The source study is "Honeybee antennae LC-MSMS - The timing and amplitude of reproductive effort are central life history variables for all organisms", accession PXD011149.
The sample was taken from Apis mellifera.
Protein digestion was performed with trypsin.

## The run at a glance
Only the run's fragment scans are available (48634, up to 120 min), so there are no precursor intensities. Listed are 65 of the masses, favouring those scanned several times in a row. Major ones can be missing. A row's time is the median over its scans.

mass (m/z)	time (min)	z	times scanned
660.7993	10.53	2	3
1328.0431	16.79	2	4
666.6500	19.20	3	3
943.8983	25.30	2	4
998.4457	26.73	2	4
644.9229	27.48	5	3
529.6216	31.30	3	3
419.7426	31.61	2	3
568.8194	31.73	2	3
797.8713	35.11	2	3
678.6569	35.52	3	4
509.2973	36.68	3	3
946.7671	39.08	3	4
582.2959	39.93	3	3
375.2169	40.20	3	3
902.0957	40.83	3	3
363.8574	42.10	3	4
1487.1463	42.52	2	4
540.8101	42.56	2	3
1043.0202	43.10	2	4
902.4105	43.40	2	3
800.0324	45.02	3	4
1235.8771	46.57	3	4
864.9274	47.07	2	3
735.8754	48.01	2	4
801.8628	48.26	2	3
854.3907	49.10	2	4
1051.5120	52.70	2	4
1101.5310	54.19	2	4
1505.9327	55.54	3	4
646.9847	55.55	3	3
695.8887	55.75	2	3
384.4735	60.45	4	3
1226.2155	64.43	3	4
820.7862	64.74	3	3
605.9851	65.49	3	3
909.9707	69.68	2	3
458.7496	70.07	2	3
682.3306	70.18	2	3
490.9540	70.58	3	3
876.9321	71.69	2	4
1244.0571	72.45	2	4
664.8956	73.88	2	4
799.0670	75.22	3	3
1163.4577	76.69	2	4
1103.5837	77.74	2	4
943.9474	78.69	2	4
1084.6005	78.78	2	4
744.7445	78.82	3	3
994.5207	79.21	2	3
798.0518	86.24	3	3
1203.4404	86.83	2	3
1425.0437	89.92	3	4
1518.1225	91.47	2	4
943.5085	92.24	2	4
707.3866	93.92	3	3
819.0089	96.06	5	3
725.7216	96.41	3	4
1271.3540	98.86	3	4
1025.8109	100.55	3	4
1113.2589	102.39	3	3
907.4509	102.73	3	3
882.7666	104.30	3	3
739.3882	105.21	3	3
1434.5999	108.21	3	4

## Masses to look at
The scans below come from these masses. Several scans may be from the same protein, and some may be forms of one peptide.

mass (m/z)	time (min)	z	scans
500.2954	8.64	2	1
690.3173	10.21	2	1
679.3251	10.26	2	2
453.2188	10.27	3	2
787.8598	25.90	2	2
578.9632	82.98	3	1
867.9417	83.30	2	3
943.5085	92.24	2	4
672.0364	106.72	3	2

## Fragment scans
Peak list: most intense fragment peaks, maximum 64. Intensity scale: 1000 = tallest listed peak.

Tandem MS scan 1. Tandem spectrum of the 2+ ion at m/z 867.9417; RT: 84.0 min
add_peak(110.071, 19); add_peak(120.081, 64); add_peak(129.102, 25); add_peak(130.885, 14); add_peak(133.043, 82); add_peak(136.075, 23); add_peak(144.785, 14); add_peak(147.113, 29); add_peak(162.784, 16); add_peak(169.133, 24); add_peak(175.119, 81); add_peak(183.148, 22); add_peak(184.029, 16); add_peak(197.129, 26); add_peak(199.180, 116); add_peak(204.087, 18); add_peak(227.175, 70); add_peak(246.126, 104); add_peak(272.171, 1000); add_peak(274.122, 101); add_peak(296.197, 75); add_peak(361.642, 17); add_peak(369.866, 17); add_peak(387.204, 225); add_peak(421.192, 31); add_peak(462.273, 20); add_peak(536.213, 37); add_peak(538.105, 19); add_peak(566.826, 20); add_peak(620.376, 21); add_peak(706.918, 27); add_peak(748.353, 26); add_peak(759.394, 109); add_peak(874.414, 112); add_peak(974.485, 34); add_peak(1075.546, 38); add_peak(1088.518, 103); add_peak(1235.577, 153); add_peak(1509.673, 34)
Explained peaks:
y2 272.171
b3 387.204
y11 1235.577
a2 199.180
y8 874.414
y7 759.394
internal IC[Carbamidomethyl]-CO 246.126
y10 1088.518
internal IC[Carbamidomethyl] 274.122
imm(C(cam)) 133.043
y1 175.119
b2 227.175
imm(F) 120.081
internal C[Carbamidomethyl]LFD 536.213
Putative IDs:
#1 IIC[Carbamidomethyl]LFDVDGTLTDPR	high, 99%

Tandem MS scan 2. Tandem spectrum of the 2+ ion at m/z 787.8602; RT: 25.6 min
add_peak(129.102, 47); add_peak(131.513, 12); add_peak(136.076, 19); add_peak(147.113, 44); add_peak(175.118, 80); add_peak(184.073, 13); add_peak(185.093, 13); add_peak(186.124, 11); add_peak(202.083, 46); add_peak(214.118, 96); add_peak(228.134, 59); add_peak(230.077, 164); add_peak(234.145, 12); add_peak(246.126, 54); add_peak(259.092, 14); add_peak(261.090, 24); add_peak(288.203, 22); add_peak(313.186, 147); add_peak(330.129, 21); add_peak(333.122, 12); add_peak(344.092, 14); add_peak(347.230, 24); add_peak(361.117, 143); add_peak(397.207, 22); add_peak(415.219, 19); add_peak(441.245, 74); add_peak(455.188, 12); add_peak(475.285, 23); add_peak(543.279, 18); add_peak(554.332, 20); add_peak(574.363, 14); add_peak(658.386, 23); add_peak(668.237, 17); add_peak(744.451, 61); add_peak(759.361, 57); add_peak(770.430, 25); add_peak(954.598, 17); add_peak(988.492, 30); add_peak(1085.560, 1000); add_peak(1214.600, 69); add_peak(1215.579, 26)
Explained peaks:
y9 1085.560
b2 230.077
b3 361.117
y1 175.118
y10 1214.600
a2 202.083
y8 988.492
internal ME 261.090
y5 658.386
y2 288.203
y9++ 543.279
b3-NH3 344.092
internal PS 185.093
a3 333.122
Putative IDs:
#1 NDMEPSNEQEILR	high, 99%

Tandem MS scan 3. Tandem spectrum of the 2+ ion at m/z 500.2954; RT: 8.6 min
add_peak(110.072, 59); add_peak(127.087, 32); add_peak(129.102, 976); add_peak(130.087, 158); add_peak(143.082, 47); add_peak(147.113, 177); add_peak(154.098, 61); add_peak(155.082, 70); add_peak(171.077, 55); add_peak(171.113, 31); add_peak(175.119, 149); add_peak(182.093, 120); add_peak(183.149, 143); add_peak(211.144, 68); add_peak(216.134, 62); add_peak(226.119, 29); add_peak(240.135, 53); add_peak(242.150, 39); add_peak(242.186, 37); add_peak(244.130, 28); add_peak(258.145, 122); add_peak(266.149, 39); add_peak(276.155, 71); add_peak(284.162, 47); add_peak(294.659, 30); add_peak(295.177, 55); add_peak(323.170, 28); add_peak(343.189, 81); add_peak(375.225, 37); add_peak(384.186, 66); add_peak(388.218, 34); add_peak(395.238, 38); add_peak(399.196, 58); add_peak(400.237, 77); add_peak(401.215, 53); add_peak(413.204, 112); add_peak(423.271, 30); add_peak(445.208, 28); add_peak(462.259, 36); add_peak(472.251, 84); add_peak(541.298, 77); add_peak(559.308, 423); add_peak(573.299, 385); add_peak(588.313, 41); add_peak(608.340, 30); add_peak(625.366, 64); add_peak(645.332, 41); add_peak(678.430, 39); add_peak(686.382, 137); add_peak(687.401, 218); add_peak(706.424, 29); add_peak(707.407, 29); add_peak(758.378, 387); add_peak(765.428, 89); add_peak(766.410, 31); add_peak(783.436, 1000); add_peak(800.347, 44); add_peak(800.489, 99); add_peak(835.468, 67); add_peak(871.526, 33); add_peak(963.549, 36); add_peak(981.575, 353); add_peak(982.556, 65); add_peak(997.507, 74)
Explained peaks:
y1-H2O 129.102
y5 559.308
y6 687.401
y1 147.113
y1-NH3 130.087
y2-H2O 258.145
b2-H2O 182.093
internal PSVE 413.204
y7 800.489
y5-H2O 541.298
y2 276.155
b8-H2O 835.468
b6 625.366
b3-H2O 295.177
internal PSV 284.162
internal PSV-H2O 266.149
y3 375.225
y4 462.259
y8 871.526
b6-NH3 608.340
b4-H2O 423.271
b7-NH3 707.407
b7-H2O 706.424
Putative IDs:
#1 QAIKPSVEK	high, 99%

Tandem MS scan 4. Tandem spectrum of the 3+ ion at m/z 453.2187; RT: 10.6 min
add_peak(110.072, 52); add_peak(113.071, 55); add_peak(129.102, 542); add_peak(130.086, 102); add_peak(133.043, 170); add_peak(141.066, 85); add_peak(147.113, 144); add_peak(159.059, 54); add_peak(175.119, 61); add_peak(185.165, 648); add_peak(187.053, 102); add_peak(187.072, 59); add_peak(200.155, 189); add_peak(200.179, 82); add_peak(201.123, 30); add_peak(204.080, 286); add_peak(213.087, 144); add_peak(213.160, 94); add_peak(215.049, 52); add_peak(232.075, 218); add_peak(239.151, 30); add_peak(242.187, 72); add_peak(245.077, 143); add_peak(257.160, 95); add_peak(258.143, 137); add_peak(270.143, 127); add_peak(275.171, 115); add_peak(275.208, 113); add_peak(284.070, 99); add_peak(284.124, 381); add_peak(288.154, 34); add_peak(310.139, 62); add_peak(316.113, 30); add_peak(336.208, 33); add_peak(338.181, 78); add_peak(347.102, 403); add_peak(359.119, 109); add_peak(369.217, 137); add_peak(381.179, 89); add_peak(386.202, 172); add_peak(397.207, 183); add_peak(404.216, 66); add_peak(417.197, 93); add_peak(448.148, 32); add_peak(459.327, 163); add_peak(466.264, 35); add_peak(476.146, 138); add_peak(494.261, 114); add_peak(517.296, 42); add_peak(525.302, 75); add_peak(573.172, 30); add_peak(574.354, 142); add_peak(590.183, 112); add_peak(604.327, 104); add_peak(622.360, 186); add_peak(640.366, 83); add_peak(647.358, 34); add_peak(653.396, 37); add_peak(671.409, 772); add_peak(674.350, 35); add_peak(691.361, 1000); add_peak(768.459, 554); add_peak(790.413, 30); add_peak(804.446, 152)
Explained peaks:
y6 671.409
y7 768.459
y1-H2O 129.102
b3 347.102
internal PDA 284.124
a2 204.080
b2 232.075
internal PPDALK 622.360
internal PDAL 397.207
a1 133.043
y4 459.327
y1 147.113
y5 574.354
b4 476.146
internal PPDAL 494.261
y2 275.208
b5 590.183
internal DEN 359.119
y1-NH3 130.086
internal PPDA 381.179
internal PDALK 525.302
internal PPD 310.139
y6-H2O 653.396
y6++ 336.208
a4 448.148
internal ADE 316.113
Putative IDs:
#1 C[Carbamidomethyl]ADENPPDALKK	high, 99%

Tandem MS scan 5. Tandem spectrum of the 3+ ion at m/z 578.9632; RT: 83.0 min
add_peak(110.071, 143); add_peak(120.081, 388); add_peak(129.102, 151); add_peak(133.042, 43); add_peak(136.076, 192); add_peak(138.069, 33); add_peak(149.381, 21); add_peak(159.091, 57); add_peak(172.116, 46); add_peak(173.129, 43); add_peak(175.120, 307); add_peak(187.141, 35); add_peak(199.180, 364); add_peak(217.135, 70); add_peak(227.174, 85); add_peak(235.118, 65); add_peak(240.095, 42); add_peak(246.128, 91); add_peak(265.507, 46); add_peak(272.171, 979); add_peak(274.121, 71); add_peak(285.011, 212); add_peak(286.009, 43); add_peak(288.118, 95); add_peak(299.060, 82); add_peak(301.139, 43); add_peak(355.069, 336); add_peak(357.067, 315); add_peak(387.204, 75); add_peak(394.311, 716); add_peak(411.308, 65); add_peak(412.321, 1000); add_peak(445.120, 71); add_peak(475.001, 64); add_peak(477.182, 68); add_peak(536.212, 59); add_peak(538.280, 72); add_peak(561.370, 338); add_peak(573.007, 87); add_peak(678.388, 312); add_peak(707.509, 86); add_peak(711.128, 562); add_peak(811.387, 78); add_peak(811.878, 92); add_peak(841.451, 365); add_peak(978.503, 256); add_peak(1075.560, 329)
The same neutral mass as scan 1, in a different charge state. Shared peaks include that scan's b2, b3, y1 and y2.
Explained peaks:
y2 272.171
imm(F) 120.081
a2 199.180
y1 175.120
b2 227.174
y14++ 811.387
b3 387.204
internal C[Carbamidomethyl]LFD 536.212
imm(C(cam)) 133.042
Putative IDs:
#1 IIC[Carbamidomethyl]LFDVDGTLTDPR	fairly high, 90%

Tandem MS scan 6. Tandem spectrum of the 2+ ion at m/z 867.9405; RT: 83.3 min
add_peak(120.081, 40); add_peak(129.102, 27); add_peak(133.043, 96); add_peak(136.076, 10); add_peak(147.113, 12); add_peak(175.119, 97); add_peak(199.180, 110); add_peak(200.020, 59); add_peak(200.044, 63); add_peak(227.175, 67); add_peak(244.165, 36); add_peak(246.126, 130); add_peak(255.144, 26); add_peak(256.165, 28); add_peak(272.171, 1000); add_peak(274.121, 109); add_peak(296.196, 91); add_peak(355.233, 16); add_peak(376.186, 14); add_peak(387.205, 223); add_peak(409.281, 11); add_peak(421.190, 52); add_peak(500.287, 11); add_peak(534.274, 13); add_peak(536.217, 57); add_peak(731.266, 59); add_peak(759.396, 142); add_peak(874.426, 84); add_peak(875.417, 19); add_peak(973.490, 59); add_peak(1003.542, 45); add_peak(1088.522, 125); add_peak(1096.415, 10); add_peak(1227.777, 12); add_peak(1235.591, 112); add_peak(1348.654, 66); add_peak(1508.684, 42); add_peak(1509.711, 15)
The same neutral mass as scan 5, at another charge and at about the same time. Shared peaks include that scan's b2, b3, y1 and y2.
Explained peaks:
y2 272.171
b3 387.205
y7 759.396
internal IC[Carbamidomethyl]-CO 246.126
y10 1088.522
y11 1235.591
a2 199.180
internal IC[Carbamidomethyl] 274.121
y1 175.119
imm(C(cam)) 133.043
y8 874.426
b2 227.175
y12 1348.654
y9 973.490
internal C[Carbamidomethyl]LFD 536.217
internal C[Carbamidomethyl]LF 421.190
y13 1508.684
imm(F) 120.081
y2-NH3 255.144
internal LFD 376.186
internal IC[Carbamidomethyl]LF 534.274
b4 500.287
Putative IDs:
#1 IIC[Carbamidomethyl]LFDVDGTLTDPR	high, 99%

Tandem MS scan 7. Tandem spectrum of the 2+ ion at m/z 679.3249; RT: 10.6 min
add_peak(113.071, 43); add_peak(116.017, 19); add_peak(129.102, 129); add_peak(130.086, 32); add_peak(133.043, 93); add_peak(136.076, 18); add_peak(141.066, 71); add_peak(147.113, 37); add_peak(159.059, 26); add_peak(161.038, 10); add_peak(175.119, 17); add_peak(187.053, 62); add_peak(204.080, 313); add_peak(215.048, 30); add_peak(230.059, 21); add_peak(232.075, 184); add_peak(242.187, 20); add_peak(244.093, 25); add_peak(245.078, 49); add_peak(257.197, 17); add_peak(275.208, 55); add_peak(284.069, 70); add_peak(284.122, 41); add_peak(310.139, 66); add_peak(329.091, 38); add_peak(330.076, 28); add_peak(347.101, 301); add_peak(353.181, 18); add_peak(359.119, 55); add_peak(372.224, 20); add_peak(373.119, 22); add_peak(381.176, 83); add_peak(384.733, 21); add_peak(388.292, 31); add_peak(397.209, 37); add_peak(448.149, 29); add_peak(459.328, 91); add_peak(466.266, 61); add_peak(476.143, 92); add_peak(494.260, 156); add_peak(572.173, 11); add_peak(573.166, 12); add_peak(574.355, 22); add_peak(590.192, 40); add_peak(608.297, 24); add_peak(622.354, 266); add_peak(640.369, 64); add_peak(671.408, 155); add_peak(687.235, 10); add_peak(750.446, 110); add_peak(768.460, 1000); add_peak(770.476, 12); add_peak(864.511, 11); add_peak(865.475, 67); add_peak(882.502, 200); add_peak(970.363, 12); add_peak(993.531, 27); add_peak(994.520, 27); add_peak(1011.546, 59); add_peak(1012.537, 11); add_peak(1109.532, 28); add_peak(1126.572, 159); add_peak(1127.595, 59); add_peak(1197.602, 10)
The same neutral mass as scan 4, at another charge and at about the same time. Shared peaks include scan 4's b4, b5, y1, y2, y4, y5, y6 and y7.
Explained peaks:
y7 768.460
a2 204.080
b3 347.101
internal PPDALK 622.354
y8 882.502
b2 232.075
y10 1126.572
internal PPDAL 494.260
y6 671.408
y1-H2O 129.102
y7-H2O 750.446
a1 133.043
b4 476.143
y4 459.328
internal PPDA 381.176
y8-NH3 865.475
internal PPD 310.139
y9 1011.546
y2 275.208
internal DEN 359.119
internal DE 245.078
internal PDA 284.122
b5 590.192
b3-H2O 329.091
internal PDAL 397.209
y1 147.113
y1-NH3 130.086
y3 388.292
a4 448.149
y9-H2O 993.531
y9-NH3 994.520
internal EN 244.093
y5 574.355
y7++ 384.733
internal LK 242.187
y2-H2O 257.197
b5-NH3 573.166
b9 970.363
b5-H2O 572.173
b6 687.235
y11 1197.602
Putative IDs:
#1 C[Carbamidomethyl]ADENPPDALKK	high, 99%

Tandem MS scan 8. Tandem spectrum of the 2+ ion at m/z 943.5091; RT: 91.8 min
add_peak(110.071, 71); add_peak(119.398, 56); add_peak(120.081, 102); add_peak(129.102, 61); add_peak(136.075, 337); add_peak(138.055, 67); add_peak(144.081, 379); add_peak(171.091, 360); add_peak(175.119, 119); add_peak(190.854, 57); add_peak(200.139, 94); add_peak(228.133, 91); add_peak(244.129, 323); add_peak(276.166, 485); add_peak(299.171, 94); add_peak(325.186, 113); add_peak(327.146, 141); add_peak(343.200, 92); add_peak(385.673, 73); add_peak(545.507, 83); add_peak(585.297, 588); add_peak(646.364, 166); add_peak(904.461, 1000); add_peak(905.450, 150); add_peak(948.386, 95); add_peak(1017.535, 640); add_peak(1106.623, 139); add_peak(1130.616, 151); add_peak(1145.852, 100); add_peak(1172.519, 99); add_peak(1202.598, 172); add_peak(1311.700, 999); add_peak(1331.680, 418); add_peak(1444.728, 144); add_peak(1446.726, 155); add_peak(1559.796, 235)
Explained peaks:
y5 585.297
y2 276.166
y12 1331.680
y11 1202.598
y13 1444.728
y1 175.119
b3-H2O 325.186
imm(F) 120.081
b3 343.200
Putative IDs:
#1 ITQVIEFSVNGLPPDTR	fairly high, 85%

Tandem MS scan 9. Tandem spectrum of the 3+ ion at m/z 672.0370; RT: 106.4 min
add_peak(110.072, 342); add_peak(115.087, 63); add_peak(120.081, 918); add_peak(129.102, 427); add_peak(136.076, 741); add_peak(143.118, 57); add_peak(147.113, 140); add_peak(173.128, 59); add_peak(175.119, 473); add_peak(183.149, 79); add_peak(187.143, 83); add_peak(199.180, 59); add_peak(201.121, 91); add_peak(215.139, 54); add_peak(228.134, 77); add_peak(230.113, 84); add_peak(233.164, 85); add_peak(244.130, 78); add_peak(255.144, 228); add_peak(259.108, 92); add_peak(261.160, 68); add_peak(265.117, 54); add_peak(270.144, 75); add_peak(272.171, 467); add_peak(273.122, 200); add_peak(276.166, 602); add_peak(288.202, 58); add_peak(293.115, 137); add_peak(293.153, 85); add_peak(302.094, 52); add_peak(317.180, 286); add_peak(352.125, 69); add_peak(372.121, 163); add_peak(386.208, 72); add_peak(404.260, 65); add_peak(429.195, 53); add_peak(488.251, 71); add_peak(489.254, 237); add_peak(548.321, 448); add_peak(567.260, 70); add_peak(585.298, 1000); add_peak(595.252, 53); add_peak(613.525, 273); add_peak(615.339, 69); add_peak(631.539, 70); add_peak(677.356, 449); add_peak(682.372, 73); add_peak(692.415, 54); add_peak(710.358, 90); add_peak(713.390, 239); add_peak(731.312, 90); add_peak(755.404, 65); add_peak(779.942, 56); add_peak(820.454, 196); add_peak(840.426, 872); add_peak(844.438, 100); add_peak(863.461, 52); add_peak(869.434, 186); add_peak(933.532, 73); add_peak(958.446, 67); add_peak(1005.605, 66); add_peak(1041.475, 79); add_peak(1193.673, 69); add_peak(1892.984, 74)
Relative to scan 8, the neutral mass is about 128.09 Da heavier. Shared peaks include that scan's y1, y2 and y5.
Explained peaks:
y5 585.298
imm(F) 120.081
y2 276.166
y1 175.119
y5++ 293.153
y7 755.404
Putative IDs:
#1 KITQVIEFSVNGLPPDTR	fairly high, 90%
Looks chimeric with: IFMHSDLNTLYEYIPR, charge 3, m/z 671.34; its peaks: b2 261.160, y2 272.171, y4 548.321, y5 677.356, b6 731.312, y6 840.426, b8 958.446

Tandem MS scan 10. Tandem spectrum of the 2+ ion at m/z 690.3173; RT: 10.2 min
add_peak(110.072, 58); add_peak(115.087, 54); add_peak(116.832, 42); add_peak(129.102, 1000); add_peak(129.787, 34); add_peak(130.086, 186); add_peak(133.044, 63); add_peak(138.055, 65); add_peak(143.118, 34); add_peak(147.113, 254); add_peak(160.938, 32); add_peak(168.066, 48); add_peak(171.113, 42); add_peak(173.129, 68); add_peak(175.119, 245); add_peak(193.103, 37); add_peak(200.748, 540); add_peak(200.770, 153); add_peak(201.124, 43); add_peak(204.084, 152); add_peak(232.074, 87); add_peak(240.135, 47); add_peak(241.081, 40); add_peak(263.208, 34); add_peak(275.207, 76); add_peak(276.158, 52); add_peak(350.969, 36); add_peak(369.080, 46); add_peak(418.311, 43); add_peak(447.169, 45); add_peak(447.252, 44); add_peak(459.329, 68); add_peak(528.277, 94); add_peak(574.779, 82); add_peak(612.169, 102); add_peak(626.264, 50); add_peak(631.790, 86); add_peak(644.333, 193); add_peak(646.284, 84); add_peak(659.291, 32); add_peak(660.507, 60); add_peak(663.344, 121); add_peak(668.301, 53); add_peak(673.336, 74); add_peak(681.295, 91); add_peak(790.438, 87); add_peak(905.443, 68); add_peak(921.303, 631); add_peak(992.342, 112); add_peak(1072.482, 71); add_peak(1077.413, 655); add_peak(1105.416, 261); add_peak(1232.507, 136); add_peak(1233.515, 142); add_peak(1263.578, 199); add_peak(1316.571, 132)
Relative to scan 7, the neutral mass is about 21.98 Da heavier. The peaks in common include scan 7's b2, y1, y2 and y4. Moved by the same mass: that scan's b3 to 369.080, b5 to 612.169, b9 to 992.342.
Explained peaks:
y1-H2O 129.102
b8 921.303
b10 1105.416
y1 147.113
y1-NH3 130.086
b11 1233.515
b9 992.342
b5 612.169
b2 232.074
y10++ 574.779
y2 275.207
y4 459.329
a1 133.044
b3 369.080
Putative IDs:
#1 C[Carbamidomethyl]ADENPPDALKK with a sodium ion in place of a proton (+21.982 Da) (unlocalised)	fairly high, 90%

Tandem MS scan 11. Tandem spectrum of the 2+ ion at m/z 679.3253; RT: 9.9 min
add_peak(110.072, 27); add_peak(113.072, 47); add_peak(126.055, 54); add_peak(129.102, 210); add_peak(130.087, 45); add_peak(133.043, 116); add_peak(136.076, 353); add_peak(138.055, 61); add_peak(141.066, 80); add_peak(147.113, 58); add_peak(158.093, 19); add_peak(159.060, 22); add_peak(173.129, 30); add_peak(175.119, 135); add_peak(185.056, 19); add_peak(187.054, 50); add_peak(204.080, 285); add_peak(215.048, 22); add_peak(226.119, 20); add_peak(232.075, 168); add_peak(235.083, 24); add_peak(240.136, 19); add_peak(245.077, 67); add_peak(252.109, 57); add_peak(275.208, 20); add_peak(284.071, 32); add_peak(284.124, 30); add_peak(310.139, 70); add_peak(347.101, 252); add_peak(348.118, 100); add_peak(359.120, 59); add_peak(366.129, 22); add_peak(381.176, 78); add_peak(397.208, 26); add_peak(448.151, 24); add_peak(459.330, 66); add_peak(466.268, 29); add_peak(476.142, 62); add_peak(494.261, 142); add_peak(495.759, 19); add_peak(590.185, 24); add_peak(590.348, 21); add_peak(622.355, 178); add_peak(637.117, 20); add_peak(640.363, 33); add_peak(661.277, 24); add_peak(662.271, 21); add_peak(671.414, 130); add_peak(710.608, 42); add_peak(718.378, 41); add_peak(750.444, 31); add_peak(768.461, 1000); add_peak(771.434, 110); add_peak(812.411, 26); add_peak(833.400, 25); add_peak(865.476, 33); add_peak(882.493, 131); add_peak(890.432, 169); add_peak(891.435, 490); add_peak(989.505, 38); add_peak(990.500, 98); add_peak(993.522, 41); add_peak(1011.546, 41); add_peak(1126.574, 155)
Same precursor as scan 7. Shared peaks include that scan's y1, y2, y4, y6, y7, y8, y9 and y10.
Explained peaks:
y7 768.461
a2 204.080
b3 347.101
y1-H2O 129.102
internal PPDALK 622.355
b2 232.075
y10 1126.574
internal PPDAL 494.261
y8 882.493
y6 671.414
a1 133.043
internal PPDA 381.176
internal PPD 310.139
internal DE 245.077
y4 459.330
b4 476.142
internal DEN 359.120
y1 147.113
y1-NH3 130.087
y9-H2O 993.522
y9 1011.546
y8-NH3 865.476
y7-H2O 750.444
internal PDA 284.124
internal PDAL 397.208
a4 448.151
b5 590.185
y2 275.208
Putative IDs:
#1 C[Carbamidomethyl]ADENPPDALKK	high, 99%

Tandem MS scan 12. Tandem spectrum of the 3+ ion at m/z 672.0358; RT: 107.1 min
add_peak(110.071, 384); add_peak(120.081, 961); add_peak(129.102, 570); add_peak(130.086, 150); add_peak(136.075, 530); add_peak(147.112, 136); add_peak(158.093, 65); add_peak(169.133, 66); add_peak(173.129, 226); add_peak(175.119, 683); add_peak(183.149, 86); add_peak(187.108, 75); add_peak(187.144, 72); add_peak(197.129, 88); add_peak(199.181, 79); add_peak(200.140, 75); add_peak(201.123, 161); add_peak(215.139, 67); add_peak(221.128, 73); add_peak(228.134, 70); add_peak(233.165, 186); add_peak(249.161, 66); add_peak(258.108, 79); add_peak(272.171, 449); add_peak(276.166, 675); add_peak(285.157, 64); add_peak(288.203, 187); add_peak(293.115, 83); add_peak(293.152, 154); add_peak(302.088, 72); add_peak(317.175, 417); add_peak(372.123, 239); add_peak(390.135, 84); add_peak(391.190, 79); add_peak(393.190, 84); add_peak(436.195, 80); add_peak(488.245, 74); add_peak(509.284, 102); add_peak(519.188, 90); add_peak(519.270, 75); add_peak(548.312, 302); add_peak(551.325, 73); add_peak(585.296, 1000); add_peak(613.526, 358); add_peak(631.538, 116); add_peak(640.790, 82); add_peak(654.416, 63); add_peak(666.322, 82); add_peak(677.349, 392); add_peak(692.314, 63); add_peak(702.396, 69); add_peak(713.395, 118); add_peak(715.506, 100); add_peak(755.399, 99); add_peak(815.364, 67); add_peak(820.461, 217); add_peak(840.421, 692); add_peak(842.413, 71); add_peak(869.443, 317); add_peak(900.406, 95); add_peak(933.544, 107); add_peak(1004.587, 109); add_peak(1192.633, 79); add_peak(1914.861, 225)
The same precursor as scan 9. The peaks in common include scan 9's y1, y2, y5, y5++ and y7.
Explained peaks:
y5 585.296
imm(F) 120.081
y1 175.119
y2 276.166
y8 869.443
y5++ 293.152
y7 755.399
y12++ 666.322
y3 391.190
y10-H2O++ 519.270
y4 488.245
y1-NH3 158.093
internal NGL 285.157
Putative IDs:
#1 KITQVIEFSVNGLPPDTR	fairly high, 90%

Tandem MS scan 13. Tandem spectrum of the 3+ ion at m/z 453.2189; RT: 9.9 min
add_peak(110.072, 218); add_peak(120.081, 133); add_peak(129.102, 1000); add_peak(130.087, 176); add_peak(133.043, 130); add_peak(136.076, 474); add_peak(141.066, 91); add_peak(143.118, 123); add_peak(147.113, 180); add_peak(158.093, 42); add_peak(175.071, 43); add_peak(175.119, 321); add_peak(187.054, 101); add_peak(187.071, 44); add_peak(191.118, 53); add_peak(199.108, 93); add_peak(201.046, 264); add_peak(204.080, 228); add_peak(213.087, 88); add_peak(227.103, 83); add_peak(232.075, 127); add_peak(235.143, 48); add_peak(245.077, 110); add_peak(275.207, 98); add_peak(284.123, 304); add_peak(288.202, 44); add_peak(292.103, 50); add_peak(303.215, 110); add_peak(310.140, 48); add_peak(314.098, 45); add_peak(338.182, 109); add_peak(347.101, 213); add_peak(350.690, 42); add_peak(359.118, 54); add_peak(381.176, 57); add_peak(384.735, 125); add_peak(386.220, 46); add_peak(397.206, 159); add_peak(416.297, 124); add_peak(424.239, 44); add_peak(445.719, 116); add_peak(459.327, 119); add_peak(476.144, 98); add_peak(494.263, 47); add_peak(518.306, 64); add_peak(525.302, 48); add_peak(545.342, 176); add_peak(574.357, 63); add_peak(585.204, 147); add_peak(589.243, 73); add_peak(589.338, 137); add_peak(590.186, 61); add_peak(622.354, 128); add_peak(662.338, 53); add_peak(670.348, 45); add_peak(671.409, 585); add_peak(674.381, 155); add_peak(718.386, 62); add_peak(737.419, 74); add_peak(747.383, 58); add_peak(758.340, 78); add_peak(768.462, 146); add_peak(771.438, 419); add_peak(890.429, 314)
Same neutral mass as scan 7, at another charge. Recurring here: that scan's b5, y1, y2, y4, y5, y6, y7 and y7++.
Explained peaks:
y1-H2O 129.102
y6 671.409
internal PDA 284.123
a2 204.080
b3 347.101
y1 147.113
y1-NH3 130.087
internal PDAL 397.206
y7 768.462
a1 133.043
internal PPDALK 622.354
b2 232.075
y7++ 384.735
y4 459.327
b4 476.144
y2 275.207
y5 574.357
b5 590.186
internal PPDA 381.176
internal DEN 359.118
internal PDALK 525.302
internal PPD 310.140
internal PPDAL 494.263
Putative IDs:
#1 C[Carbamidomethyl]ADENPPDALKK	high, 99%
Looks chimeric with: KDDTEPEEIKR, charge 3, m/z 453.90; its peaks: y1 175.119, y2 303.215, y3 416.297, y4 545.342, b5 589.243, y5 674.381, y6 771.438

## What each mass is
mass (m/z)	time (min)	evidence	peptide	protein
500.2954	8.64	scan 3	QAIKPSVEK	Phosphomannomutase (A0A7M7H7R4)
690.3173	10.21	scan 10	C[Carbamidomethyl]ADENPPDALKK + a sodium ion in place of a proton (+21.982 Da) (site open)	Uncharacterized protein LOC726321 (A0A7M7LNV0)
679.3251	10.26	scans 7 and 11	C[Carbamidomethyl]ADENPPDALKK	Uncharacterized protein LOC726321 (A0A7M7LNV0)
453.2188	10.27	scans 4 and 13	C[Carbamidomethyl]ADENPPDALKK	Uncharacterized protein LOC726321 (A0A7M7LNV0)
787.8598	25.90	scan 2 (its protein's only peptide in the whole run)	NDMEPSNEQEILR	RING-type E3 ubiquitin transferase (A0A7M7GXW9) (rests on one peptide)
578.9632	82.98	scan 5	IIC[Carbamidomethyl]LFDVDGTLTDPR	Phosphomannomutase (A0A7M7H7R4)
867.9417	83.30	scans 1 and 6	IIC[Carbamidomethyl]LFDVDGTLTDPR	Phosphomannomutase (A0A7M7H7R4)
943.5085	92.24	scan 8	ITQVIEFSVNGLPPDTR	Uncharacterized protein LOC726321 (A0A7M7LNV0)
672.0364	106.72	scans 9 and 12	KITQVIEFSVNGLPPDTR	Uncharacterized protein LOC726321 (A0A7M7LNV0)

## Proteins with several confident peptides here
- Scans 1, 3, 5 and 6: 2 peptides of Phosphomannomutase (550926, A0A7M7H7R4). These scans cover residues 5-28 of its 262 residues.
- Scans 4, 7, 8, 9, 10, 11, 12 and 13: 3 peptides of Uncharacterized protein LOC726321 (LOC726321, A0A7M7LNV0). These scans cover residues 36-47 and 63-80 of its 146 residues.